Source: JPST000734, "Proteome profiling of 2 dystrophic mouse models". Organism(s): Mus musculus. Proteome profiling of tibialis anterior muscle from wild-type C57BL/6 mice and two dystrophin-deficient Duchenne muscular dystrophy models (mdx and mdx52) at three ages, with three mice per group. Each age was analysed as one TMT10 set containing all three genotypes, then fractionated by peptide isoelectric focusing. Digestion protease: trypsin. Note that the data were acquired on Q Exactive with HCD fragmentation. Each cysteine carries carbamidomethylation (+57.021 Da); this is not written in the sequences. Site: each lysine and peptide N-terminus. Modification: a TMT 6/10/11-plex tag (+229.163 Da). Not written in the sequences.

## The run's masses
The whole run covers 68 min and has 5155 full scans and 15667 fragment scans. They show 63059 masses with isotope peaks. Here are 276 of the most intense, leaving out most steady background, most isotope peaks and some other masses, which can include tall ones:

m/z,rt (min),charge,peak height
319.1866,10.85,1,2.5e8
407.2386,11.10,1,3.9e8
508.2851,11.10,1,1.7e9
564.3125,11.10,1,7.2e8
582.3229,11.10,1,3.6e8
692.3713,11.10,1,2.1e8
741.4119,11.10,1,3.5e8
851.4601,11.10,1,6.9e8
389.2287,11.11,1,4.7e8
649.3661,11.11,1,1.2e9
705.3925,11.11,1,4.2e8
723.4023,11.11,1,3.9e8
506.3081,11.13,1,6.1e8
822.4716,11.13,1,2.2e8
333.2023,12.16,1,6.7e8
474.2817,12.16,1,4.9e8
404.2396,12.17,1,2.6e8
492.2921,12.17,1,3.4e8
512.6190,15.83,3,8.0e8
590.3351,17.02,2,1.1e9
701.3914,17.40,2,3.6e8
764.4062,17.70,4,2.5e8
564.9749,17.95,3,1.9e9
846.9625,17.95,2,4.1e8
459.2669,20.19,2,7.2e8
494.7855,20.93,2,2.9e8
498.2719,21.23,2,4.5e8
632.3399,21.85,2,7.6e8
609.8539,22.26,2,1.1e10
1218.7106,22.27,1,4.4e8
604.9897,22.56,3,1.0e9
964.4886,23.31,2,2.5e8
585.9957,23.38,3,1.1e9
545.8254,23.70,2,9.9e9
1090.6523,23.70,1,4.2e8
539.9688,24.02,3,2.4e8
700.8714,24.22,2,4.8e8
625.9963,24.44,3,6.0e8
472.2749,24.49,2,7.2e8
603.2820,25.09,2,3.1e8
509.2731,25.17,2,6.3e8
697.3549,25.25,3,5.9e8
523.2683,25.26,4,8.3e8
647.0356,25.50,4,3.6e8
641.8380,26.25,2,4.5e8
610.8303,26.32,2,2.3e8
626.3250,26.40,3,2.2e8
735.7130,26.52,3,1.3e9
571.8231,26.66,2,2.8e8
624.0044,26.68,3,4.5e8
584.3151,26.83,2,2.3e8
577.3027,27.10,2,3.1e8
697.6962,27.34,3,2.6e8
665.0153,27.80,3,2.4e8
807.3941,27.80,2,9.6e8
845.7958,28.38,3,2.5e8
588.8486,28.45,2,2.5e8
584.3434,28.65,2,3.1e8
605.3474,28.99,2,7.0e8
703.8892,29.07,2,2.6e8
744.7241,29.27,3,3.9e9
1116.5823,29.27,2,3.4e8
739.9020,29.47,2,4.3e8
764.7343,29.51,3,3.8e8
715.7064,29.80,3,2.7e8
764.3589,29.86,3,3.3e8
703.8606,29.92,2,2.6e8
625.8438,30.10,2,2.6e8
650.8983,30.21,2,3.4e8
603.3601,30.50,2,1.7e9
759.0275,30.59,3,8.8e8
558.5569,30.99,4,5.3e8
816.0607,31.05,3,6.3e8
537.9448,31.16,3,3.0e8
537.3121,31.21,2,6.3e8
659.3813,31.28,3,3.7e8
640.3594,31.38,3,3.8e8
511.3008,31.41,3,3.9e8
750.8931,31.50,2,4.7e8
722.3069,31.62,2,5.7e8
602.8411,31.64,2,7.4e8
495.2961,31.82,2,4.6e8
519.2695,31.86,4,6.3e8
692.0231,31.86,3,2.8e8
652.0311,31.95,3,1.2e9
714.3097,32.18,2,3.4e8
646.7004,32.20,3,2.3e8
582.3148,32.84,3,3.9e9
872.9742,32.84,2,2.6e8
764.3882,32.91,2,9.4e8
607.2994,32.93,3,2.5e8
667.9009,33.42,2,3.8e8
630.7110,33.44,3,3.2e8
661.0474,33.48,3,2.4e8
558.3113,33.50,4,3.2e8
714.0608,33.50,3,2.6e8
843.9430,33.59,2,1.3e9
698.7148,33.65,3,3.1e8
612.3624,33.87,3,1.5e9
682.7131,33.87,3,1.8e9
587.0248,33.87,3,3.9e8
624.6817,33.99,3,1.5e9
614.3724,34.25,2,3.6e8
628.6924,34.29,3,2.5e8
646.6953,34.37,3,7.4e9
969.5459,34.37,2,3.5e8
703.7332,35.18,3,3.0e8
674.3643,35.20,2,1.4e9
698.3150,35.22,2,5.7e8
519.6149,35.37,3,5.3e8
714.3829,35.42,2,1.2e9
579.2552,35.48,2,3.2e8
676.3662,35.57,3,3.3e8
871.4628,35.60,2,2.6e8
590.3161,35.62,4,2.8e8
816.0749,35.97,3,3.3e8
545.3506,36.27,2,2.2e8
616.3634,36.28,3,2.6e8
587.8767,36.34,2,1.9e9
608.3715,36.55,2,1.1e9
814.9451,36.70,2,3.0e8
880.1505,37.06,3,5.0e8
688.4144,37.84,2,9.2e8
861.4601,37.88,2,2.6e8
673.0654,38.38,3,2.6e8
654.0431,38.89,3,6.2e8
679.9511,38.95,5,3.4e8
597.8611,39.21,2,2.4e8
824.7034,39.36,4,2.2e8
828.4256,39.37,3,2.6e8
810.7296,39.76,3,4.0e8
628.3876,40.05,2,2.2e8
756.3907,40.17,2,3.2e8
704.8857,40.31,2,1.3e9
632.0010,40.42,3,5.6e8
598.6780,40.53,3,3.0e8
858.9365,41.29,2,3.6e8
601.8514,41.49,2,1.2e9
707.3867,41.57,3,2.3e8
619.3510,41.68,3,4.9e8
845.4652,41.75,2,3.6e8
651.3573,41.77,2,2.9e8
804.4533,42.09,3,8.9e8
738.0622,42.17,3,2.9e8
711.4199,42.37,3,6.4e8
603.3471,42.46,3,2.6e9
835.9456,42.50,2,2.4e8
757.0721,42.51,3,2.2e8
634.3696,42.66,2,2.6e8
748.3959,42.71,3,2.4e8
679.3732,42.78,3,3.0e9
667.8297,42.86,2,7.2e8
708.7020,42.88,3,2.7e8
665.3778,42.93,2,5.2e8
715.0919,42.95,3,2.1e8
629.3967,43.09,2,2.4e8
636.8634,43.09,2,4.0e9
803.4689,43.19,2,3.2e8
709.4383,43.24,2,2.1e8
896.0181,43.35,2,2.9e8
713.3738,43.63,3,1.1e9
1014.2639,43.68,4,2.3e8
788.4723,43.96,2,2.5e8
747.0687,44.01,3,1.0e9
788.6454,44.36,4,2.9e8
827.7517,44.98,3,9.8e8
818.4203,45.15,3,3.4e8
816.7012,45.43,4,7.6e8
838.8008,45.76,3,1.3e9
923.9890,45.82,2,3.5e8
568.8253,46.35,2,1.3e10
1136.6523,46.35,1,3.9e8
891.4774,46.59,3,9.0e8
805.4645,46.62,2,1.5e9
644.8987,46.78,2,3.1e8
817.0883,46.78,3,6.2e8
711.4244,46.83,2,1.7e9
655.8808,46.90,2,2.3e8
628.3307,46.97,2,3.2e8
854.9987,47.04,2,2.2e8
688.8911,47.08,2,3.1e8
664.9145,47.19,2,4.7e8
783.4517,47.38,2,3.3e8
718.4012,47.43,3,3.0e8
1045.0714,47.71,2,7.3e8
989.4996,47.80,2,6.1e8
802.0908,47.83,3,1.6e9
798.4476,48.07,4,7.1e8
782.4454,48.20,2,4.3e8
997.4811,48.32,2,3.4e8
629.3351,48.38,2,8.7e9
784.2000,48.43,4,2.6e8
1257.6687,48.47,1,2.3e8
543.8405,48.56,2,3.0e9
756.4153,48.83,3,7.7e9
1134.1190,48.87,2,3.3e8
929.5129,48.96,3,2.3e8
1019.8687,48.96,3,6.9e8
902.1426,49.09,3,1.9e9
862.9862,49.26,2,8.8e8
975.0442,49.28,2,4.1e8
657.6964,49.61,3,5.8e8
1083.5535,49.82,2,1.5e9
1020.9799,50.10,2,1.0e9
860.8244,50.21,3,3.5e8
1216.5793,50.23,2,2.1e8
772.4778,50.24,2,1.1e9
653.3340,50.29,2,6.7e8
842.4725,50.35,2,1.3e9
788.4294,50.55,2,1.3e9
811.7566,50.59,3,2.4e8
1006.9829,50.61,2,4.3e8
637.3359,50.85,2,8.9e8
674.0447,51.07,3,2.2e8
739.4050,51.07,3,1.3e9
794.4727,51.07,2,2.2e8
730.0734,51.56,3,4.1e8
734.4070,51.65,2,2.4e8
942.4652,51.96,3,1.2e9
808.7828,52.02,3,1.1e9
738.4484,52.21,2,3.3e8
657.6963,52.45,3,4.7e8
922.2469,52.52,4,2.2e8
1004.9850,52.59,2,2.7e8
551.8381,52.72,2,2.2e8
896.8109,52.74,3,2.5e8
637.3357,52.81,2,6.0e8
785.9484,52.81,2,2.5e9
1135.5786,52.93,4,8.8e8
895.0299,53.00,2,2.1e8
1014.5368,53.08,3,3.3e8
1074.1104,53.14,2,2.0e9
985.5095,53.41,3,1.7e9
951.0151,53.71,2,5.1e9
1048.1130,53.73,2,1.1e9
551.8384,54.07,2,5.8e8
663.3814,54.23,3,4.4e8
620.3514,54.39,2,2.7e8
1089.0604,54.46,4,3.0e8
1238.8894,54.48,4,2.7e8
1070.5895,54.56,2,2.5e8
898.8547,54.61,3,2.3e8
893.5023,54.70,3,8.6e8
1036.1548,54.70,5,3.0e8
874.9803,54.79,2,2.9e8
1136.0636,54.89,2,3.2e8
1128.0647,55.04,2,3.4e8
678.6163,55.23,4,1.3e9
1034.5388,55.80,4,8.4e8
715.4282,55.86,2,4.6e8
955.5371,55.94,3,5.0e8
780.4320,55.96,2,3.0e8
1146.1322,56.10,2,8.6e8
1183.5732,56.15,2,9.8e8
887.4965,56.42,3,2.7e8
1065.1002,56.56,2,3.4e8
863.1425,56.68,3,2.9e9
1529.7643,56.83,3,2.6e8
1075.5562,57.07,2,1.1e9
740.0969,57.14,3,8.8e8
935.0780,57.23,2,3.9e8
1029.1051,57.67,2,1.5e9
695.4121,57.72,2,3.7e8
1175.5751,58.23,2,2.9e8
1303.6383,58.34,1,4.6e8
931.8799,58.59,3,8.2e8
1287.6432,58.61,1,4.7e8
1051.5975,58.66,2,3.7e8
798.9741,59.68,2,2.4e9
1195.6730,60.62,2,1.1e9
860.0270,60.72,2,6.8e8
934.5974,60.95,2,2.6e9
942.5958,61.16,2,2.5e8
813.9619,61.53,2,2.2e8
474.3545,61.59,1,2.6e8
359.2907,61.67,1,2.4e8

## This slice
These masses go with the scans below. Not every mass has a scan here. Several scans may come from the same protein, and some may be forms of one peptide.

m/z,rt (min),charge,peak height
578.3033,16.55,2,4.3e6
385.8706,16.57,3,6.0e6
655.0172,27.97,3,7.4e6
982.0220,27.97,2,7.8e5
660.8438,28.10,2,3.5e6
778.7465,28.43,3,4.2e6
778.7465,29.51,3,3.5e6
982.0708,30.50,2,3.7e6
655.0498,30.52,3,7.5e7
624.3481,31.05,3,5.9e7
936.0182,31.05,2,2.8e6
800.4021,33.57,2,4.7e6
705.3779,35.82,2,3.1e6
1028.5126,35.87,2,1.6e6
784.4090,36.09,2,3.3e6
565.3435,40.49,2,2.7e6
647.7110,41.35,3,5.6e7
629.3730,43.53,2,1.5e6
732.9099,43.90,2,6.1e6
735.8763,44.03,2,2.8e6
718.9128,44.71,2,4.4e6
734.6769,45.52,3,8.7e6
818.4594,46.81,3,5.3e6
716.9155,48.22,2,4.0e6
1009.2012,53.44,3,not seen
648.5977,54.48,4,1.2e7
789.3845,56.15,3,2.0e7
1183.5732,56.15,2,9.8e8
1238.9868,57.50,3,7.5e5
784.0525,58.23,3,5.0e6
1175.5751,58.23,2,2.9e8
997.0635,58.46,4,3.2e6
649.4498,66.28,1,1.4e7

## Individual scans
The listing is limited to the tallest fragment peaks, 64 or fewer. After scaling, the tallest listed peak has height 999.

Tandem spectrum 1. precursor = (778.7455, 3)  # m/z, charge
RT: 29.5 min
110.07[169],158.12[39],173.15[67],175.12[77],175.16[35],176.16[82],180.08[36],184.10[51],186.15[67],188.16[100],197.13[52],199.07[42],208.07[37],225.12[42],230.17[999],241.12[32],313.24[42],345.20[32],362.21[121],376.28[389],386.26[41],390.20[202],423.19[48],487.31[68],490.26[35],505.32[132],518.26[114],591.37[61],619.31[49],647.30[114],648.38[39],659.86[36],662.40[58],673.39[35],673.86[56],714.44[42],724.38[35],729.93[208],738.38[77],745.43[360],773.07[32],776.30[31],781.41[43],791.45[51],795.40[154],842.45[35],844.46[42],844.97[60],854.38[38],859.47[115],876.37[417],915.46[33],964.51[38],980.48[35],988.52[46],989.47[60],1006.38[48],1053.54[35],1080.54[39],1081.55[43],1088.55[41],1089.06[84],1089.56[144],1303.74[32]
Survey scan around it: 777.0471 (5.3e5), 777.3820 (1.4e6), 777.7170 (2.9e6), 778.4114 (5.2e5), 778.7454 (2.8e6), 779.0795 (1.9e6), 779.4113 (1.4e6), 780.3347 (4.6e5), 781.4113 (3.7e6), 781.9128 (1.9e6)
Plausible peptides:
#1 CQEGGDIKENPE(me)EK (fairly high)
Peak labels:
- 376.28: y1
- 505.32: y2
- 648.38: y3
- 745.43: y4
- 859.47: y5
- 988.52: y6
- 673.39: y7²⁺
- 729.93: y8²⁺
- 844.46: y11²⁺
- 390.20: b1
- 518.26: b2
- 647.30: b3
- 876.37: b6
- 989.47: b7
- 673.86: b8²⁺
- 738.38: b9²⁺
- 795.40: b10²⁺
- 915.46: b12²⁺
- 487.31: y2-H2O
- 842.45: y5-NH3
- 964.51: y13-NH3²⁺
- 362.21: a1
- 490.26: a2
- 619.31: a3
- 773.07: precursor-NH3³⁺
- 241.12: int. PE(me)
- 714.44: int. IKEN
- 230.17: whole tag

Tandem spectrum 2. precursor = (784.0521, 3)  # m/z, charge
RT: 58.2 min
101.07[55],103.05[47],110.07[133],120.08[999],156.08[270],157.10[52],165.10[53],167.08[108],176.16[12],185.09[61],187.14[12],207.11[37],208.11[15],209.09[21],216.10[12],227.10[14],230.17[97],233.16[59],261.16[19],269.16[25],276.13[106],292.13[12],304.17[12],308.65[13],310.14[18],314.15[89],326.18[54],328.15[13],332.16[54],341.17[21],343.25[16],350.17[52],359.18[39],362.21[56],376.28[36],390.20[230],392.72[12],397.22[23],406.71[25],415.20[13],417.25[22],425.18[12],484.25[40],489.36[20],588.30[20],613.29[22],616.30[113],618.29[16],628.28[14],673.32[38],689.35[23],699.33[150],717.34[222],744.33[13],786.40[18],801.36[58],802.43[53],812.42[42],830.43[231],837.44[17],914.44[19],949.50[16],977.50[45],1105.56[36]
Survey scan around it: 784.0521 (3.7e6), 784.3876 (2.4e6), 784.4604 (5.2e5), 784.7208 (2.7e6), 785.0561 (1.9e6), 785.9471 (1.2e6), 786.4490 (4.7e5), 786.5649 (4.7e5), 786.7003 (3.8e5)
Plausible peptides:
#1 CPETLFQPSFIGMESAGIH (high)
Peak labels:
- 156.08: y1
- 269.16: y2
- 326.18: y3
- 397.22: y4
- 484.25: y5
- 613.29: y6
- 744.33: y7
- 801.36: y8
- 914.44: y9
- 390.20: b1
- 616.30: b3
- 717.34: b4
- 830.43: b5
- 977.50: b6
- 1105.56: b7
- 699.33: b4-H2O
- 812.42: b5-H2O
- 362.21: a1
- 588.30: a3
- 689.35: a4
- 802.43: a5
- 949.50: a6
- 157.10: int. PS-CO
- 167.08: int. PS-H2O
- 185.09: int. PS
- 209.09: int. PE-H2O
- 216.10: int. SAG
- 227.10: int. PE
- 233.16: int. LF-CO
- 261.16: int. LF
- 276.13: int. FQ
- 310.14: int. PET-H2O
- 314.15: int. PSF-H2O
- 328.15: int. PET
- 332.16: int. PSF
- 101.07: Imm-Q
- 110.07: Imm-H
- 120.08: Imm-F
- 230.17: whole tag

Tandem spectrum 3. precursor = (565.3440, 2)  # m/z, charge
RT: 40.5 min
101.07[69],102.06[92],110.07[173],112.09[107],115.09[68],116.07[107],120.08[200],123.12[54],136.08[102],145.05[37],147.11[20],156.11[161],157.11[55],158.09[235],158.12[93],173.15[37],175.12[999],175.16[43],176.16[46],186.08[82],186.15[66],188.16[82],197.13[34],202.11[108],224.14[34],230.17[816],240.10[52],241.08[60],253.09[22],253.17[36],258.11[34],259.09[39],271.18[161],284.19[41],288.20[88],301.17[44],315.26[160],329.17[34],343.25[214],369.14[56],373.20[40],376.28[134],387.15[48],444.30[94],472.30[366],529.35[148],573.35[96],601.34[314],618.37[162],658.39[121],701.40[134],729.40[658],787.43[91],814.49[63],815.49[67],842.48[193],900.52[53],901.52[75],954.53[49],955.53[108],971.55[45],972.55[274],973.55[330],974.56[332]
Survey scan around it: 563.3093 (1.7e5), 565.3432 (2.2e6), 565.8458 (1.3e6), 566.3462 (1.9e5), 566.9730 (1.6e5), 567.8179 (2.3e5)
Plausible peptides:
#1 LEEQILR (high)
Peak labels:
- 175.12: y1
- 288.20: y2
- 529.35: y4
- 658.39: y5
- 787.43: y6
- 343.25: b1
- 472.30: b2
- 601.34: b3
- 729.40: b4
- 842.48: b5
- 157.11: y1-H2O
- 158.09: y1-NH3
- 271.18: y2-NH3
- 315.26: a1
- 444.30: a2
- 573.35: a3
- 701.40: a4
- 814.49: a5
- 240.10: int. EQ-H2O
- 241.08: int. EE-H2O
- 258.11: int. EQ
- 259.09: int. EE
- 369.14: int. EEQ-H2O
- 387.15: int. EEQ
- 101.07: Imm-Q
- 102.06: Imm-E
- 112.09: Imm-R-NH3
- 230.17: whole tag

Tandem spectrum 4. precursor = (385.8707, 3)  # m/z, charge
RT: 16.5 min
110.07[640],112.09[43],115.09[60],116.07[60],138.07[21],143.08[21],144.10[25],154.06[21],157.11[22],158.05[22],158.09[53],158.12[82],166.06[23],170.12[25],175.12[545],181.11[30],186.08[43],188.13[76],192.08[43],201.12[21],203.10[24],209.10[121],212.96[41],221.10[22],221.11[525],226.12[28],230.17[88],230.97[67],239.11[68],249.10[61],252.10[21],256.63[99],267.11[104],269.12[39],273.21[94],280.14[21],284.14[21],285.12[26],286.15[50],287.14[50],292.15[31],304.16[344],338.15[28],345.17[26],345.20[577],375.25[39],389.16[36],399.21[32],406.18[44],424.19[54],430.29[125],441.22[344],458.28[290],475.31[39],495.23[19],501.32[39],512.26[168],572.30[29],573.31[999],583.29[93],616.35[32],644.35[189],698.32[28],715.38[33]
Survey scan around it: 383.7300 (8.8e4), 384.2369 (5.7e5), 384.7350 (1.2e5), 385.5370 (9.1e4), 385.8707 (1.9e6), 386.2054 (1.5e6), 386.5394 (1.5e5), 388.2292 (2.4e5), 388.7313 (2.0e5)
Plausible peptides:
#1 DLDAAHER (high)
Peak labels:
- 175.12: y1
- 304.16: y2
- 441.22: y3
- 221.11: y3²⁺
- 512.26: y4
- 256.63: y4²⁺
- 583.29: y5
- 292.15: y5²⁺
- 698.32: y6
- 345.20: b1
- 458.28: b2
- 573.31: b3
- 644.35: b4
- 715.38: b5
- 157.11: y1-H2O
- 158.09: y1-NH3
- 286.15: y2-H2O
- 287.14: y2-NH3
- 424.19: y3-NH3
- 495.23: y4-NH3
- 430.29: a2
- 616.35: a4
- 115.09: int. AA-CO
- 143.08: int. AA
- 181.11: int. AH-CO
- 209.10: int. AH
- 239.11: int. HE-CO
- 249.10: int. HE-H2O
- 267.11: int. HE
- 280.14: int. AAH
- 338.15: int. AHE
- 110.07: Imm-H
- 112.09: Imm-R-NH3
- 230.17: whole tag

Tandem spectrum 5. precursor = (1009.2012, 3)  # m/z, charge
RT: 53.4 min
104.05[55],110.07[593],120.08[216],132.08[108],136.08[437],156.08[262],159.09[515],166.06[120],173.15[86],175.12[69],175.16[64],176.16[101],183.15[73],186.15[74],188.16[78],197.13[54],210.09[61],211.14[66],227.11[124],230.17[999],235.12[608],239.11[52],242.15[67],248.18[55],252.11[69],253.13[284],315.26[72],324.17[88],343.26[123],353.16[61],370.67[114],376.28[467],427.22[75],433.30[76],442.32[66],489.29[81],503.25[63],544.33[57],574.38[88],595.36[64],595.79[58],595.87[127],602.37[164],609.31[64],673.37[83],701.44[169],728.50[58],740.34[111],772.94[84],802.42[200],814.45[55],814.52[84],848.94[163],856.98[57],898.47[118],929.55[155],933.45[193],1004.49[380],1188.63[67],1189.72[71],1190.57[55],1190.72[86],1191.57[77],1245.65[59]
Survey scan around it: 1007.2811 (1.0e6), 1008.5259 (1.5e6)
Plausible peptides:
#1 TTGIVLDSGDGVTHNVPIYEGYALPHA (fairly high)
Peak labels:
- 227.11: y2
- 324.17: y3
- 489.29: b3
- 602.37: b4
- 701.44: b5
- 814.52: b6
- 929.55: b7
- 1188.63: b10
- 1245.65: b11
- 848.94: b15²⁺
- 898.47: b16²⁺
- 574.38: a4
- 353.16: int. THN
- 503.25: int. PIYE
- 110.07: Imm-H
- 136.08: Imm-Y
- 230.17: whole tag

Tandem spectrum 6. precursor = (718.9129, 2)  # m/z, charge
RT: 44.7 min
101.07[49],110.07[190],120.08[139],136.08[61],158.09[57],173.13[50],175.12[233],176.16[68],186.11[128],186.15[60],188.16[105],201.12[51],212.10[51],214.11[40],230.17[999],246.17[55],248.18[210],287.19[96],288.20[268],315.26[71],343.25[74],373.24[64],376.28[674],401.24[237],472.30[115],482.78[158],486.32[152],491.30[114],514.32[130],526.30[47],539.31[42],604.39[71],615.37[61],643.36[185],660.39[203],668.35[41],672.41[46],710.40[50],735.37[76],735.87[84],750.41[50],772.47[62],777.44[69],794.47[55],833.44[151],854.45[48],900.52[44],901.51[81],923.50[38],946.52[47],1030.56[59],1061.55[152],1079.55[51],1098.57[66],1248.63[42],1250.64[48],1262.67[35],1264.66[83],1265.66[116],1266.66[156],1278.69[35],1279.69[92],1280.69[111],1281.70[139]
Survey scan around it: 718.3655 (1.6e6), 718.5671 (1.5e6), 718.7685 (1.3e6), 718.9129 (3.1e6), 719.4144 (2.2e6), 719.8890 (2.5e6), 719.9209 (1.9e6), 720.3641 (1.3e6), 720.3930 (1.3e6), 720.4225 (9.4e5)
Plausible peptides:
#1 GNLEW(kyn)LDK (fairly high)
Peak labels:
- 376.28: y1
- 491.30: y2
- 604.39: y3
- 794.47: y4
- 923.50: y5
- 287.19: b1
- 401.24: b2
- 514.32: b3
- 643.36: b4
- 833.44: b5
- 946.52: b6
- 1061.55: b7
- 777.44: y4-NH3
- 373.24: a2
- 486.32: a3
- 615.37: a4
- 710.40: precursor-NH3²⁺
- 230.17: whole tag

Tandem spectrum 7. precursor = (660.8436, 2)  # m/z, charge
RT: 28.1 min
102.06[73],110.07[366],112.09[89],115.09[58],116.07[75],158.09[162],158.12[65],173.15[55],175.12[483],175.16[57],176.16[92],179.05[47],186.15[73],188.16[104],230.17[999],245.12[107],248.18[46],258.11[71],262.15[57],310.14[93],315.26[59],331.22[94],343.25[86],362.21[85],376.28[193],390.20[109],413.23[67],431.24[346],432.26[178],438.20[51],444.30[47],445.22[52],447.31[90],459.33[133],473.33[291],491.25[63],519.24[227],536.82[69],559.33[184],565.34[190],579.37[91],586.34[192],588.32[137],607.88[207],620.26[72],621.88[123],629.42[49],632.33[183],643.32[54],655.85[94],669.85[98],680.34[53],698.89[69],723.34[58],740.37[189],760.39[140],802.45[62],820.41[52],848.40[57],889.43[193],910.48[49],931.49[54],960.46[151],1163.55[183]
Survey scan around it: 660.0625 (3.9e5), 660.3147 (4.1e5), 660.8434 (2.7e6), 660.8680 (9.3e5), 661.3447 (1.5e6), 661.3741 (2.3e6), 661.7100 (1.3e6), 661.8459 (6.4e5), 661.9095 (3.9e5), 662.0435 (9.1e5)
Plausible peptides:
#1 CEIQEAVSR (high)
Peak labels:
- 175.12: y1
- 262.15: y2
- 432.26: y4
- 802.45: y7
- 931.49: y8
- 390.20: b1
- 519.24: b2
- 632.33: b3
- 760.39: b4
- 889.43: b5
- 960.46: b6
- 158.09: y1-NH3
- 245.12: y2-NH3
- 362.21: a1
- 491.25: a2
- 102.06: Imm-E
- 112.09: Imm-R-NH3
- 230.17: whole tag

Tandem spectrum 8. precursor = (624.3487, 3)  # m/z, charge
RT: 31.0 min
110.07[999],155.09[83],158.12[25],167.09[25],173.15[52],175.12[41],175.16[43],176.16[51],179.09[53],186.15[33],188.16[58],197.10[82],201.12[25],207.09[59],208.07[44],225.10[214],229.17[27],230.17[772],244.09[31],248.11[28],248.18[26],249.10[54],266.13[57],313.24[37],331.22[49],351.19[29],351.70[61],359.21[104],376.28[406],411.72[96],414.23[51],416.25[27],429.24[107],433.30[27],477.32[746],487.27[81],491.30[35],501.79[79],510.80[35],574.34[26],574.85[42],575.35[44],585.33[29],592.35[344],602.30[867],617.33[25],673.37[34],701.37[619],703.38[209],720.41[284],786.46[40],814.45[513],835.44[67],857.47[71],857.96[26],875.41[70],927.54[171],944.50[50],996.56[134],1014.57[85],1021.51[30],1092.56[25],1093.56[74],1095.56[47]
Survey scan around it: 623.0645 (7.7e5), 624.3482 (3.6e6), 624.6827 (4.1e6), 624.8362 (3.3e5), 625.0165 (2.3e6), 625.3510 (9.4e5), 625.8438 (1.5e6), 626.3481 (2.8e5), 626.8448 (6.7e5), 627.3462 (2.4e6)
Plausible peptides:
#1 EQDVLLSHQDTK (high)
Peak labels:
- 376.28: y1
- 477.32: y2
- 592.35: y3
- 720.41: y4
- 857.47: y5
- 429.24: y5²⁺
- 944.50: y6
- 359.21: b1
- 487.27: b2
- 602.30: b3
- 701.37: b4
- 814.45: b5
- 927.54: b6
- 1014.57: b7
- 574.34: y3-H2O
- 703.38: y4-NH3
- 351.70: y4-H2O²⁺
- 996.56: b7-H2O
- 331.22: a1
- 673.37: a4
- 786.46: a5
- 197.10: int. SH-CO
- 201.12: int. LS
- 207.09: int. SH-H2O
- 225.10: int. SH
- 244.09: int. QD
- 266.13: int. HQ
- 110.07: Imm-H
- 230.17: whole tag

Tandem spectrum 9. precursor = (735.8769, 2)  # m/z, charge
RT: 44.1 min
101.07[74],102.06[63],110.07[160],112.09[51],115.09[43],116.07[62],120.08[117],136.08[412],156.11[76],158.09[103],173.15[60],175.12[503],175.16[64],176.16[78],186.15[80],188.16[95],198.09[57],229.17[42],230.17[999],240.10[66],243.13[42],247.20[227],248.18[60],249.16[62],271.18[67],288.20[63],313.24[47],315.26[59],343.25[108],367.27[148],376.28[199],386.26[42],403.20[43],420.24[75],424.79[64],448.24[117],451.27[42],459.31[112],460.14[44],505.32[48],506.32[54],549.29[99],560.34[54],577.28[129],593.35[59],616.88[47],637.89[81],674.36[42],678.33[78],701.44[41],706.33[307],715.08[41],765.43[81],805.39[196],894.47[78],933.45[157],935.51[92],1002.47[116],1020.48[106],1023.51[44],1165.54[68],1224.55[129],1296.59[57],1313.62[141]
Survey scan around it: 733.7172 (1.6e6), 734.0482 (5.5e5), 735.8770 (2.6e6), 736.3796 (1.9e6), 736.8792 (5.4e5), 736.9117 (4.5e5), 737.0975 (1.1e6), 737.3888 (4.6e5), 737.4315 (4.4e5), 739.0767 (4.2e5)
Plausible peptides:
#1 W(diox)EEVQSYIR (fairly high)
Peak labels:
- 175.12: y1
- 288.20: y2
- 451.27: y3
- 765.43: y6
- 894.47: y7
- 1023.51: y8
- 448.24: b1
- 577.28: b2
- 706.33: b3
- 805.39: b4
- 933.45: b5
- 1020.48: b6
- 158.09: y1-NH3
- 271.18: y2-NH3
- 1002.47: b6-H2O
- 1165.54: b7-H2O
- 420.24: a1
- 549.29: a2
- 678.33: a3
- 101.07: Imm-Q
- 102.06: Imm-E
- 112.09: Imm-R-NH3
- 136.08: Imm-Y
- 230.17: whole tag

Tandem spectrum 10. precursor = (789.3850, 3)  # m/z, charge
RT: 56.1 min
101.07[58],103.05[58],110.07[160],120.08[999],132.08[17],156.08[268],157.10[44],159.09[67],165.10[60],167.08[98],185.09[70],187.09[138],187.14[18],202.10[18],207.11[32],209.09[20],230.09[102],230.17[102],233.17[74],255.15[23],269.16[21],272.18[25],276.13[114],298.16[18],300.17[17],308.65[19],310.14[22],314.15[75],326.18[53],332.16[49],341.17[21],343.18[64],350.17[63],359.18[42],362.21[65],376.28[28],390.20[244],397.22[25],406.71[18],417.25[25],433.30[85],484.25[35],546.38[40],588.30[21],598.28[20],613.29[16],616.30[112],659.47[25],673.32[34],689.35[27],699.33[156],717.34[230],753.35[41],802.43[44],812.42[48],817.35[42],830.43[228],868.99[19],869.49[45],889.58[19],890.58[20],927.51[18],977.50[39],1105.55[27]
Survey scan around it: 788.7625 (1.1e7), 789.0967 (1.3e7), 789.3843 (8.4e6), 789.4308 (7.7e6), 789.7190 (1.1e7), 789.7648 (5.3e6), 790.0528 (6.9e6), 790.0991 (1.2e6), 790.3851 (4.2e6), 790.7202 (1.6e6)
Relative to scan 2, this peptide measures about 16.00 Da heavier. Recurring here: that scan's b6, b7, y1, y2, y3, y4, y5 and y6. Shifted by that mass: scan 2's y8 to 817.35.
Plausible peptides:
#1 CPETLFQPSFIGM(ox)ESAGIH (high)
Peak labels:
- 156.08: y1
- 269.16: y2
- 326.18: y3
- 397.22: y4
- 484.25: y5
- 613.29: y6
- 817.35: y8
- 390.20: b1
- 616.30: b3
- 717.34: b4
- 830.43: b5
- 977.50: b6
- 1105.55: b7
- 753.35: y8-CH4SO
- 598.28: b3-H2O
- 699.33: b4-H2O
- 812.42: b5-H2O
- 362.21: a1
- 588.30: a3
- 689.35: a4
- 802.43: a5
- 157.10: int. PS-CO
- 167.08: int. PS-H2O
- 185.09: int. PS
- 276.13: int. FQ
- 314.15: int. PSF-H2O
- 332.16: int. PSF
- 101.07: Imm-Q
- 110.07: Imm-H
- 120.08: Imm-F
- 230.17: whole tag

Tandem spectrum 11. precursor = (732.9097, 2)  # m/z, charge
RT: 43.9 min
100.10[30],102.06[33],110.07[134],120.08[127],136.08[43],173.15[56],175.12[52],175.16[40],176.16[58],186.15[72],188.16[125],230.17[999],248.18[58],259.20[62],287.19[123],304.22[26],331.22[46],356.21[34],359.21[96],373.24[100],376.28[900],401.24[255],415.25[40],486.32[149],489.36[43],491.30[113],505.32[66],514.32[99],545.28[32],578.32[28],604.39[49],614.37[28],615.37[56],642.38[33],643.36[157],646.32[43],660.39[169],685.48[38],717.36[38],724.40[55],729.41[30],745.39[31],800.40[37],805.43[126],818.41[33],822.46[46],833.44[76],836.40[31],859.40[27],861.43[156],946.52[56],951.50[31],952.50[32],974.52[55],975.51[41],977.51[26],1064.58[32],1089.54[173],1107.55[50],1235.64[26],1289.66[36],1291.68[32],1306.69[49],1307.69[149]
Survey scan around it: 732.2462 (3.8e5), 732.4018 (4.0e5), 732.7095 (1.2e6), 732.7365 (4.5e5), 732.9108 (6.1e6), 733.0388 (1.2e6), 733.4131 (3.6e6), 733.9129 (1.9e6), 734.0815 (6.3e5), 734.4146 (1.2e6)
Against scan 6, this peptide measures about 27.99 Da heavier. Shared peaks include scan 6's b1, b2, b3, b4, y1, y2 and y3. Moved by the same mass: scan 6's b5 to 861.43, b6 to 974.52, b7 to 1089.54, y4 to 822.46, y5 to 951.50.
Plausible peptides:
#1 GNLEW(diox)LDK (fairly high)
Peak labels:
- 376.28: y1
- 491.30: y2
- 604.39: y3
- 822.46: y4
- 951.50: y5
- 1064.58: y6
- 287.19: b1
- 401.24: b2
- 514.32: b3
- 643.36: b4
- 861.43: b5
- 974.52: b6
- 1089.54: b7
- 805.43: y4-NH3
- 259.20: a1
- 373.24: a2
- 486.32: a3
- 615.37: a4
- 833.44: a5
- 946.52: a6
- 724.40: precursor-NH3²⁺
- 102.06: Imm-E
- 230.17: whole tag
- 952.50: y5 iso1

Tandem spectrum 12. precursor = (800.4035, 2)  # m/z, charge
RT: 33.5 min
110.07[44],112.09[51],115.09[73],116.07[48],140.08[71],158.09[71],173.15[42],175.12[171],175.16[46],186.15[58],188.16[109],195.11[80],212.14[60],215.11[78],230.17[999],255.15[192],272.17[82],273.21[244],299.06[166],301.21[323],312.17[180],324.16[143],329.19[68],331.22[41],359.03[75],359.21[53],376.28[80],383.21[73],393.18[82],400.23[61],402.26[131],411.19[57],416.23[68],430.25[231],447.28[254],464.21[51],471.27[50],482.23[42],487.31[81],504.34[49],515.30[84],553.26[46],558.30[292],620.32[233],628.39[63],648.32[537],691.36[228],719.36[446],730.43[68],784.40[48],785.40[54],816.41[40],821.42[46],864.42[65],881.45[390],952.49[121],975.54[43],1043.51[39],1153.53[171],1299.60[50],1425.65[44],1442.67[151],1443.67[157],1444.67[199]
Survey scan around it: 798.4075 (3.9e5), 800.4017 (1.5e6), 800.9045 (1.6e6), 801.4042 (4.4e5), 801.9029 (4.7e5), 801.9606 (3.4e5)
Plausible peptides:
#1 AEW(diox)APPESAAGPR (fairly high)
Peak labels:
- 175.12: y1
- 272.17: y2
- 329.19: y3
- 400.23: y4
- 471.27: y5
- 558.30: y6
- 784.40: y8
- 881.45: y9
- 952.49: y10
- 1299.60: y12
- 301.21: b1
- 430.25: b2
- 648.32: b3
- 719.36: b4
- 816.41: b5
- 158.09: y1-NH3
- 255.15: y2-NH3
- 312.17: y3-NH3
- 383.21: y4-NH3
- 864.42: y9-NH3
- 1153.53: y11-NH3
- 273.21: a1
- 402.26: a2
- 620.32: a3
- 691.36: a4
- 195.11: int. PP
- 324.16: int. PPE
- 411.19: int. PPES
- 482.23: int. PPESA
- 553.26: int. PPESAA
- 112.09: Imm-R-NH3
- 230.17: whole tag

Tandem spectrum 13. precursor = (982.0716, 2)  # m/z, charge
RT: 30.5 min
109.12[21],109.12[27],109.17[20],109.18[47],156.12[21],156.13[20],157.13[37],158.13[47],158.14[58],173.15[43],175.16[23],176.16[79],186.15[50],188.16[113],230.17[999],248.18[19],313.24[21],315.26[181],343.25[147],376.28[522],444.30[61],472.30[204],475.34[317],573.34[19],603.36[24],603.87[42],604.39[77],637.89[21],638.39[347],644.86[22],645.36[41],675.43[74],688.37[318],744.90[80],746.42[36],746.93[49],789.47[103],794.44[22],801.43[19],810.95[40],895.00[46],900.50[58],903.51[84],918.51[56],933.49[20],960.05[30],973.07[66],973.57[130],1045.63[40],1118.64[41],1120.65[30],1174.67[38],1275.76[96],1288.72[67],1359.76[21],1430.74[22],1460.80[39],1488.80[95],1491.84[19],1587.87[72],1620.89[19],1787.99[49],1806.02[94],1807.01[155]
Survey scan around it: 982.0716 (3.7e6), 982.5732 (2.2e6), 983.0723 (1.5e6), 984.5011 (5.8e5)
Plausible peptides:
#1 IETDKENAEVK (high)
Peak labels:
- 376.28: y1
- 475.34: y2
- 604.39: y3
- 675.43: y4
- 789.47: y5
- 918.51: y6
- 1275.76: y7
- 638.39: y7²⁺
- 1491.84: y9
- 746.42: y9²⁺
- 1620.89: y10
- 810.95: y10²⁺
- 343.25: b1
- 472.30: b2
- 573.34: b3
- 688.37: b4
- 1045.63: b5
- 1174.67: b6
- 1288.72: b7
- 644.86: b7²⁺
- 1359.76: b8
- 1488.80: b9
- 744.90: b9²⁺
- 1587.87: b10
- 794.44: b10²⁺
- 900.50: y6-H2O
- 315.26: a1
- 444.30: a2
- 1460.80: a9
- 973.07: precursor-H2O²⁺
- 230.17: whole tag
- 973.57: precursor-H2O²⁺ iso1

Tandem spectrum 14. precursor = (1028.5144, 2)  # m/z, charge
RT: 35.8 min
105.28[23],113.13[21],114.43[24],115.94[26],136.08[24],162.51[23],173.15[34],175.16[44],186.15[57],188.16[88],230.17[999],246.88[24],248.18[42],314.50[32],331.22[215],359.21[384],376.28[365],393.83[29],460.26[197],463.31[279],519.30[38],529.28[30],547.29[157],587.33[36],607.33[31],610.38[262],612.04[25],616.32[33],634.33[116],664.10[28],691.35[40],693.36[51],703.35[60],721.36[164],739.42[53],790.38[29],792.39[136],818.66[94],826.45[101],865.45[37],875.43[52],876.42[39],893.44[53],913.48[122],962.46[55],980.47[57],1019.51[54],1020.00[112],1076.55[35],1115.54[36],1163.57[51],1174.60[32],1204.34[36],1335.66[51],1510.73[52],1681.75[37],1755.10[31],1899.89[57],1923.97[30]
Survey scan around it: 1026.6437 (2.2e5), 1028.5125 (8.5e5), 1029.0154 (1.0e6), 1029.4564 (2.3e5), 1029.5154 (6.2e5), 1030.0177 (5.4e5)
Plausible peptides:
#1 ETSSSATSYSSEFSK (high)
Peak labels:
- 376.28: y1
- 463.31: y2
- 610.38: y3
- 739.42: y4
- 826.45: y5
- 913.48: y6
- 1076.55: y7
- 1163.57: y8
- 1335.66: y10
- 359.21: b1
- 460.26: b2
- 547.29: b3
- 634.33: b4
- 721.36: b5
- 792.39: b6
- 893.44: b7
- 980.47: b8
- 529.28: b3-H2O
- 616.32: b4-H2O
- 703.35: b5-H2O
- 875.43: b7-H2O
- 962.46: b8-H2O
- 331.22: a1
- 519.30: a3
- 693.36: a5
- 865.45: a7
- 1019.51: precursor-H2O²⁺
- 1020.00: precursor-NH3²⁺
- 136.08: Imm-Y
- 230.17: whole tag

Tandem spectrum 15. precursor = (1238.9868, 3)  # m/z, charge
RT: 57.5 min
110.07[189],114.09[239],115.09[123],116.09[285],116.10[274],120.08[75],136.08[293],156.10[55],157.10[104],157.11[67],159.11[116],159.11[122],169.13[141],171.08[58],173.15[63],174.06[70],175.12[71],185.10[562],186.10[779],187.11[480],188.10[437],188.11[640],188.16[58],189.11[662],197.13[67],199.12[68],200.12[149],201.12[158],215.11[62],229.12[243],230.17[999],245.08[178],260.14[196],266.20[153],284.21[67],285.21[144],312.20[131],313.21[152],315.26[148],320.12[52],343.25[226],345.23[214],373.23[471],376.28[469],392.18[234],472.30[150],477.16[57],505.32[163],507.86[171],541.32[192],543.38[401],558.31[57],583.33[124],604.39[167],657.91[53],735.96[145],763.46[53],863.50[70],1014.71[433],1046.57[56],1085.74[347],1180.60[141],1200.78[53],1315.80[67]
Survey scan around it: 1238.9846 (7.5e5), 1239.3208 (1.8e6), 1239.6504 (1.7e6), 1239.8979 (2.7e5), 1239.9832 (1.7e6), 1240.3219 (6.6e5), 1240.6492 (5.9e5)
Plausible peptides: no reliable match

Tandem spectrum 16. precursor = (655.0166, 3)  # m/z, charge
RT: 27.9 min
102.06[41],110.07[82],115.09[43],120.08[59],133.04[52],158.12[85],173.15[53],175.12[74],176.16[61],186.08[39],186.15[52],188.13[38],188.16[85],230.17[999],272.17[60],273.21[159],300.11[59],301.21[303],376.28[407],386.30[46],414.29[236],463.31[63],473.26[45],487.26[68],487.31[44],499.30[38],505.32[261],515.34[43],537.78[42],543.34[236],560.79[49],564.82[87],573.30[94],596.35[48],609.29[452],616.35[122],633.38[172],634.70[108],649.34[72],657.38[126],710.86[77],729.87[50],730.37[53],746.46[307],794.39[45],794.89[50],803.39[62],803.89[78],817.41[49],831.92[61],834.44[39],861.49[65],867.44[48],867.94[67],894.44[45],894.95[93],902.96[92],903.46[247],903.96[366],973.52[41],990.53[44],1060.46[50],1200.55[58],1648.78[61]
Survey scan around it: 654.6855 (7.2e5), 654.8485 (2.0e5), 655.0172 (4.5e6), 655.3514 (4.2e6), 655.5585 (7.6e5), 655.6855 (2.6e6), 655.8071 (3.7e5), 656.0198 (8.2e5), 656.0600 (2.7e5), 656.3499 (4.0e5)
Plausible peptides:
#1 ALENCREDLQEK (high)
Peak labels:
- 376.28: y1
- 505.32: y2
- 633.38: y3
- 746.46: y4
- 861.49: y5
- 990.53: y6
- 710.86: y9²⁺
- 831.92: y11²⁺
- 301.21: b1
- 414.29: b2
- 543.34: b3
- 657.38: b4
- 817.41: b5
- 973.52: b6
- 487.26: b6²⁺
- 609.29: b8²⁺
- 729.87: b10²⁺
- 794.39: b11²⁺
- 487.31: y2-H2O
- 616.35: y3-NH3
- 1200.55: b8-NH3
- 273.21: a1
- 386.30: a2
- 515.34: a3
- 649.34: precursor-NH3³⁺
- 102.06: Imm-E
- 133.04: Imm-C(cam)
- 230.17: whole tag
- 730.37: b10²⁺ iso1
- 794.89: b11²⁺ iso1

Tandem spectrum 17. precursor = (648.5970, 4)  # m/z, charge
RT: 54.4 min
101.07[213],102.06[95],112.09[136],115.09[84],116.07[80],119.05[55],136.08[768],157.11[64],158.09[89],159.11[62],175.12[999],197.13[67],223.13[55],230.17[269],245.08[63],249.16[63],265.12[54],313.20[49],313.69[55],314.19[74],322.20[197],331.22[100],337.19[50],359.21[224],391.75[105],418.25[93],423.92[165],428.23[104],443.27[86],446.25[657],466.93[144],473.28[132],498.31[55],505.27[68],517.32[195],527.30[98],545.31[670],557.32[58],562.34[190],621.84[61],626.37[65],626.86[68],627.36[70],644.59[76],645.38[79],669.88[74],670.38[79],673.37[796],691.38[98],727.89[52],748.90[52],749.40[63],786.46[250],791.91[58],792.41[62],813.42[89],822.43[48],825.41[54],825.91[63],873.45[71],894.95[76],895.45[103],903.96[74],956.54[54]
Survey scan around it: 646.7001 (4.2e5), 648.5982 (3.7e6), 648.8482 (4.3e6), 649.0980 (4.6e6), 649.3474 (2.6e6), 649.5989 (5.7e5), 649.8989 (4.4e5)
Plausible peptides:
#1 ESVQLYEDEVRELEQALRR (high)
Peak labels:
- 175.12: y1
- 331.22: y2
- 322.20: y5²⁺
- 443.27: y7²⁺
- 423.92: y10³⁺
- 466.93: y11³⁺
- 505.27: y12³⁺
- 359.21: b1
- 446.25: b2
- 545.31: b3
- 673.37: b4
- 786.46: b5
- 157.11: y1-H2O
- 158.09: y1-NH3
- 314.19: y2-NH3
- 498.31: y4-NH3
- 626.37: y5-NH3
- 313.69: y5-NH3²⁺
- 626.86: y10-NH3²⁺
- 691.38: y11-NH3²⁺
- 748.90: y12-NH3²⁺
- 813.42: y13-NH3²⁺
- 894.95: y14-NH3²⁺
- 428.23: b2-H2O
- 527.30: b3-H2O
- 418.25: a2
- 517.32: a3
- 645.38: a4
- 245.08: int. ED
- 101.07: Imm-Q
- 102.06: Imm-E
- 112.09: Imm-R-NH3
- 136.08: Imm-Y
- 230.17: whole tag
- 627.36: y10-NH3²⁺ iso1
- 749.40: y12-NH3²⁺ iso1
- 895.45: y14-NH3²⁺ iso1

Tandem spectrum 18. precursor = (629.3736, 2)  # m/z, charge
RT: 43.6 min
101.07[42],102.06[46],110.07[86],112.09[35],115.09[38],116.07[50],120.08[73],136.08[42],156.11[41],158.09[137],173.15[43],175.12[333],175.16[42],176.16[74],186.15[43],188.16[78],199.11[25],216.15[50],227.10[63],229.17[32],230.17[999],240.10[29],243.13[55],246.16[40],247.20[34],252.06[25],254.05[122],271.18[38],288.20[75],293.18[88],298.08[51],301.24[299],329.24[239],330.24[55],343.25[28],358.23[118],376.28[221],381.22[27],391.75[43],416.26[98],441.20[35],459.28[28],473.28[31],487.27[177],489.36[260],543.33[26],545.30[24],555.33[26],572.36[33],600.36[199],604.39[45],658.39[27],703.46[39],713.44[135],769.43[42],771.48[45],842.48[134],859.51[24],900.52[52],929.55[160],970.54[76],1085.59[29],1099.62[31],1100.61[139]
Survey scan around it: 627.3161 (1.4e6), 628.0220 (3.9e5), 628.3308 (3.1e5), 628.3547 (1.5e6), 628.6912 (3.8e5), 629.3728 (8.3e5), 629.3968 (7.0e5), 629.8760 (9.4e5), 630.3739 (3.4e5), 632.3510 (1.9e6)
Plausible peptides:
#1 QELLEQLR (high)
Peak labels:
- 175.12: y1
- 288.20: y2
- 416.26: y3
- 545.30: y4
- 658.39: y5
- 771.48: y6
- 900.52: y7
- 358.23: b1
- 487.27: b2
- 600.36: b3
- 713.44: b4
- 842.48: b5
- 970.54: b6
- 158.09: y1-NH3
- 271.18: y2-NH3
- 330.24: a1
- 459.28: a2
- 572.36: a3
- 101.07: Imm-Q
- 102.06: Imm-E
- 112.09: Imm-R-NH3
- 230.17: whole tag
Apparently also in the isolation window: VPEVDIK, 2+, precursor 629.40. Ions: y1 376.28, y2 489.36, b3 555.33, y3 604.39, y4 703.46, b5 769.43, y6 929.55

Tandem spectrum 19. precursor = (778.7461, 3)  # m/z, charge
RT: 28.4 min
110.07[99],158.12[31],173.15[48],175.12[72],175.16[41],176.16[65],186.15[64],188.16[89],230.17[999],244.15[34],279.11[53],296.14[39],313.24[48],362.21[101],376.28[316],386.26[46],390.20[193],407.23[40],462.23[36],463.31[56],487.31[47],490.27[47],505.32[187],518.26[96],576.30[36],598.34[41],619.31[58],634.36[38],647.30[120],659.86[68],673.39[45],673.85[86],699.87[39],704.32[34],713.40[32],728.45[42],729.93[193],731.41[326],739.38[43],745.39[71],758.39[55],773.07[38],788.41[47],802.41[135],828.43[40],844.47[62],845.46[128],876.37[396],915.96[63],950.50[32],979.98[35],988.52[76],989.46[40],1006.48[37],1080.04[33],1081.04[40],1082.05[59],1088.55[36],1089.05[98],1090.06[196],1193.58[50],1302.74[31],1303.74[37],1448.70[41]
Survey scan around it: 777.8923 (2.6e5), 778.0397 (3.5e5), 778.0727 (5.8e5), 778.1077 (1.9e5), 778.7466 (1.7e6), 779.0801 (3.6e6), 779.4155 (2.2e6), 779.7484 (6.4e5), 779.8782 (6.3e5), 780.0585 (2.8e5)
The same precursor as scan 1. A modification may sit on another residue here, which would move the fragments between the two sites. The peaks in common include scan 1's b6, b7, y1, y2, y6, y7²⁺, y8²⁺ and y11²⁺.
Plausible peptides:
#1 CQEGGDIKE(me)NPEEK (fairly high)
Peak labels:
- 376.28: y1
- 505.32: y2
- 634.36: y3
- 731.41: y4
- 845.46: y5
- 988.52: y6
- 673.39: y7²⁺
- 729.93: y8²⁺
- 844.47: y11²⁺
- 390.20: b1
- 518.26: b2
- 647.30: b3
- 704.32: b4
- 876.37: b6
- 989.46: b7
- 745.39: b9²⁺
- 802.41: b10²⁺
- 979.98: b13²⁺
- 487.31: y2-H2O
- 244.15: y2-H2O²⁺
- 713.40: y4-H2O
- 828.43: y5-NH3
- 362.21: a1
- 490.27: a2
- 619.31: a3
- 773.07: precursor-NH3³⁺
- 728.45: int. IKE(me)N
- 230.17: whole tag

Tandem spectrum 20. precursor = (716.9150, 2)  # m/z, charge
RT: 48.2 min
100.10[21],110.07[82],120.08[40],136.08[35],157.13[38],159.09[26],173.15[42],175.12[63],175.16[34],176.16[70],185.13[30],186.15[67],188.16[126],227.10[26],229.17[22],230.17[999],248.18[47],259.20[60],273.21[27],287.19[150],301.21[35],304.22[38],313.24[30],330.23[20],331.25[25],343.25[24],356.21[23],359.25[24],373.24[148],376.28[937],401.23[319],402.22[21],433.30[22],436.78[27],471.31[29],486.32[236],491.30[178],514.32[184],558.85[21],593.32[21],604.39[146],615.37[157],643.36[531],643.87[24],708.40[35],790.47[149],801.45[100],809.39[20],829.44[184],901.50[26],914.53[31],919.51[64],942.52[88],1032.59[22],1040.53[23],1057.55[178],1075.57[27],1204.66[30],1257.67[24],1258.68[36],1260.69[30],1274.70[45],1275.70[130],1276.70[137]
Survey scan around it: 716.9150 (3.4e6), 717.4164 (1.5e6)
Relative to scan 6, this peptide measures about 4.00 Da lighter. Recurring here: that scan's b1, b2, b3, b4, y1, y2 and y3. Moved by the same mass: scan 6's b5 to 829.44, b6 to 942.52, b7 to 1057.55, y4 to 790.47, y5 to 919.51.
Plausible peptides:
#1 GNLEWLDK (high)
Peak labels:
- 376.28: y1
- 491.30: y2
- 604.39: y3
- 790.47: y4
- 919.51: y5
- 1032.59: y6
- 287.19: b1
- 401.23: b2
- 514.32: b3
- 643.36: b4
- 829.44: b5
- 942.52: b6
- 1057.55: b7
- 359.25: y1-NH3
- 901.50: y5-H2O
- 1040.53: b7-NH3
- 259.20: a1
- 373.24: a2
- 486.32: a3
- 615.37: a4
- 801.45: a5
- 914.53: a6
- 708.40: precursor-NH3²⁺
- 159.09: Imm-W
- 230.17: whole tag

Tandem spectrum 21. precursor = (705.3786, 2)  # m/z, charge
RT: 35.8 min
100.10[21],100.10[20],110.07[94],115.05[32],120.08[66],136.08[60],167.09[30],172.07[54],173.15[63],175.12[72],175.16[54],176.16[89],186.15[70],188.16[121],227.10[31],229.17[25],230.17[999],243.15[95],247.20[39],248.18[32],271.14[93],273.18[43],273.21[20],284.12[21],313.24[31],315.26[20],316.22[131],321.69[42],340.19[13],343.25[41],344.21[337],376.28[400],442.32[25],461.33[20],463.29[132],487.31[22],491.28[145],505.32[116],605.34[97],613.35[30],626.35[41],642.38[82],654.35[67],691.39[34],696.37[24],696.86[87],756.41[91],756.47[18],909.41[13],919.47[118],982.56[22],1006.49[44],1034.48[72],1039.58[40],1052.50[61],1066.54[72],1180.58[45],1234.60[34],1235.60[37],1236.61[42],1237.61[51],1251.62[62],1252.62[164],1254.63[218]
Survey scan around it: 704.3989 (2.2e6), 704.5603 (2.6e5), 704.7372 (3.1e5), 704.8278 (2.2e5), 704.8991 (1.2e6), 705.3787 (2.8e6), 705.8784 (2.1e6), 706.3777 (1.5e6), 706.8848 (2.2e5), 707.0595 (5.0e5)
Plausible peptides:
#1 NFYD(-h2o)GPEK (fairly high)
Peak labels:
- 376.28: y1
- 505.32: y2
- 756.41: y5
- 919.47: y6
- 1066.54: y7
- 344.21: b1
- 491.28: b2
- 654.35: b3
- 1034.48: b7
- 487.31: y2-H2O
- 316.22: a1
- 463.29: a2
- 626.35: a3
- 1006.49: a7
- 696.37: precursor-H2O²⁺
- 696.86: precursor-NH3²⁺
- 284.12: int. GPE
- 120.08: Imm-F
- 136.08: Imm-Y
- 230.17: whole tag

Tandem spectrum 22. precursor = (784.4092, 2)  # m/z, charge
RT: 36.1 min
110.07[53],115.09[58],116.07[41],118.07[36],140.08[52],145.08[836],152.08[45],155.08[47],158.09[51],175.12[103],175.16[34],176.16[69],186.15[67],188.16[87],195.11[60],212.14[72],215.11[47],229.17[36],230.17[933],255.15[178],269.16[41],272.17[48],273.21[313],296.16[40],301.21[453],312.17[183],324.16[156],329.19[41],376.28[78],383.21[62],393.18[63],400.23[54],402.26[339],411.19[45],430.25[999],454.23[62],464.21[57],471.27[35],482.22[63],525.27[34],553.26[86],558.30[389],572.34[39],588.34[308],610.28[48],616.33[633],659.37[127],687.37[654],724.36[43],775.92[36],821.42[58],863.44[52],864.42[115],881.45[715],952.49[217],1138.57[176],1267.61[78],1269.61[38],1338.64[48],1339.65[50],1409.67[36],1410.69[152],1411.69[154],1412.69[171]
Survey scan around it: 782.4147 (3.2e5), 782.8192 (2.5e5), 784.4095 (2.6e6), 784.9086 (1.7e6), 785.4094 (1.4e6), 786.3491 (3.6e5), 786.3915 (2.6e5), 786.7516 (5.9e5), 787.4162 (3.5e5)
Against scan 12, this peptide measures about 31.99 Da lighter. Shared peaks include that scan's y1, y2, y3, y4, y5, y6, y9 and y10. Shifted by that mass: scan 12's b3 to 616.33, b4 to 687.37, y12 to 1267.61.
Plausible peptides:
#1 AEWAPPESAAGPR (high)
Peak labels:
- 175.12: y1
- 272.17: y2
- 329.19: y3
- 400.23: y4
- 471.27: y5
- 558.30: y6
- 881.45: y9
- 952.49: y10
- 1138.57: y11
- 1267.61: y12
- 301.21: b1
- 430.25: b2
- 616.33: b3
- 687.37: b4
- 158.09: y1-NH3
- 255.15: y2-NH3
- 312.17: y3-NH3
- 383.21: y4-NH3
- 863.44: y9-H2O
- 864.42: y9-NH3
- 273.21: a1
- 402.26: a2
- 588.34: a3
- 659.37: a4
- 155.08: int. GP
- 195.11: int. PP
- 324.16: int. PPE
- 411.19: int. PPES
- 482.22: int. PPESA
- 553.26: int. PPESAA
- 230.17: whole tag

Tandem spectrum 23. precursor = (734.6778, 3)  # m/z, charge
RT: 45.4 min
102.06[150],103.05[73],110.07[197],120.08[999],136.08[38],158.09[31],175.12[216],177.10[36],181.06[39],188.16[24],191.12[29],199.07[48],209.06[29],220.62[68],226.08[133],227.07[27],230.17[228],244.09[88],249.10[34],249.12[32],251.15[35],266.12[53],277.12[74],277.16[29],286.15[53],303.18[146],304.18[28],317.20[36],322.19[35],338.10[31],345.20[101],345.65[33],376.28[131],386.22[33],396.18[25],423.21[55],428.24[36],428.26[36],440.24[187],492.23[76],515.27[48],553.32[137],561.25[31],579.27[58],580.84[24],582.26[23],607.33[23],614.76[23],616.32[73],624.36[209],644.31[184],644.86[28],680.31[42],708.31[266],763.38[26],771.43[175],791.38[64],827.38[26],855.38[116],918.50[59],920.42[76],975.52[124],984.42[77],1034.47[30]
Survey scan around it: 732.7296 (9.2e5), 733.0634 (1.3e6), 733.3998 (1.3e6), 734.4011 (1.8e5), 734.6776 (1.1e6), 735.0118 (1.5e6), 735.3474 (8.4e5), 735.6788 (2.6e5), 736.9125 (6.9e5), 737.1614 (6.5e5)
Plausible peptides:
#1 DM(ox)SEFENEGFFALHQR (high)
Peak labels:
- 175.12: y1
- 303.18: y2
- 440.24: y3
- 220.62: y3²⁺
- 553.32: y4
- 277.16: y4²⁺
- 624.36: y5
- 771.43: y6
- 386.22: y6²⁺
- 918.50: y7
- 975.52: y8
- 345.20: b1
- 492.23: b2
- 579.27: b3
- 708.31: b4
- 855.38: b5
- 984.42: b6
- 158.09: y1-NH3
- 286.15: y2-NH3
- 423.21: y3-NH3
- 607.33: y5-NH3
- 515.27: b3-CH4SO
- 561.25: b3-H2O
- 644.31: b4-CH4SO
- 791.38: b5-CH4SO
- 920.42: b6-CH4SO
- 1034.47: b7-CH4SO
- 317.20: a1
- 680.31: a4
- 827.38: a5
- 226.08: int. EN-H2O
- 244.09: int. EN
- 249.12: int. EF-CO
- 251.15: int. LH
- 266.12: int. HQ
- 277.12: int. EF
- 322.19: int. ALH
- 102.06: Imm-E
- 110.07: Imm-H
- 120.08: Imm-F
- 230.17: whole tag

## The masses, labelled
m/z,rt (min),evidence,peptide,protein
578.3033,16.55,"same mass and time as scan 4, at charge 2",DLDAAHER,Synm
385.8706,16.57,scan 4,DLDAAHER,Synm
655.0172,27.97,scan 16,ALENCREDLQEK,Cbr3
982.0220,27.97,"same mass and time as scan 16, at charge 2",ALENCREDLQEK,Cbr3
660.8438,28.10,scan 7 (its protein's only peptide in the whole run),CEIQEAVSR,Rabgap1 (rests on one peptide)
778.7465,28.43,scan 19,CQEGGDIKE(me)NPEEK,Jph1
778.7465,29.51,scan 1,CQEGGDIKENPE(me)EK,Jph1
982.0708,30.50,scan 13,IETDKENAEVK,Ktn1
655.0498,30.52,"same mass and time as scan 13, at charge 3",IETDKENAEVK,Ktn1
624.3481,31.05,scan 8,EQDVLLSHQDTK,Ktn1
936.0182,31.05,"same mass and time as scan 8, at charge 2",EQDVLLSHQDTK,Ktn1
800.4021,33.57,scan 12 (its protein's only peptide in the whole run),AEW(diox)APPESAAGPR,Pm20d2 (rests on one peptide)
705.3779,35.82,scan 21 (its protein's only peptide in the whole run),NFYD(-h2o)GPEK,Ndufb5 (rests on one peptide)
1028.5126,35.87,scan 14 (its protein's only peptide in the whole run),ETSSSATSYSSEFSK,Exoc7 (rests on one peptide)
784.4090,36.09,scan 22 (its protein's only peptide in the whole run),AEWAPPESAAGPR,Pm20d2 (rests on one peptide)
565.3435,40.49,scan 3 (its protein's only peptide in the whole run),LEEQILR,Pagr1a (rests on one peptide)
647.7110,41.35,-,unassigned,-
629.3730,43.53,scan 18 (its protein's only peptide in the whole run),QELLEQLR,Crocc (rests on one peptide)
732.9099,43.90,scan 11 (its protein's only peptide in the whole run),GNLEW(diox)LDK,Vps25 (rests on one peptide)
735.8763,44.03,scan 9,W(diox)EEVQSYIR,Ktn1
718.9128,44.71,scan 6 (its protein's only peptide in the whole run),GNLEW(kyn)LDK,Vps25 (rests on one peptide)
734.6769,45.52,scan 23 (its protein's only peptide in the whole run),DM(ox)SEFENEGFFALHQR,Prkcq (rests on one peptide)
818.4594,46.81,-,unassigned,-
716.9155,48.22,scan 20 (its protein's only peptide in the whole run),GNLEWLDK,Vps25 (rests on one peptide)
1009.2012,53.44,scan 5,TTGIVLDSGDGVTHNVPIYEGYALPHA,Acta1 (or a close relative)
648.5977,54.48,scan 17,ESVQLYEDEVRELEQALRR,Synm
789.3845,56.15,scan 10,CPETLFQPSFIGM(ox)ESAGIH,Acta1 (or a close relative)
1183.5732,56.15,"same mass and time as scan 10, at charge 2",CPETLFQPSFIGM(ox)ESAGIH,Acta1 (or a close relative)
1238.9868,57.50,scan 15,unassigned,-
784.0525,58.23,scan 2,CPETLFQPSFIGMESAGIH,Acta1 (or a close relative)
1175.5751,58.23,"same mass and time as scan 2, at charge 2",CPETLFQPSFIGMESAGIH,Acta1 (or a close relative)
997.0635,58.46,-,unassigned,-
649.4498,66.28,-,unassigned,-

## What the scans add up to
- Scans 2, 5 and 10: 2 peptides of Actin, alpha skeletal muscle (Acta1, P68134). These scans cover residues 150-176 and 259-277 of its 377 residues. Each could also come from a close relative.
- Scans 4 and 17: 2 peptides of Synemin (Synm, Q70IV5). These scans cover residues 143-150 and 197-215 of its 1561 residues.
- Scans 8, 9 and 13: 3 peptides of Kinectin (Ktn1, Q61595). These scans cover residues 192-203, 276-286 and 500-508 of its 1327 residues.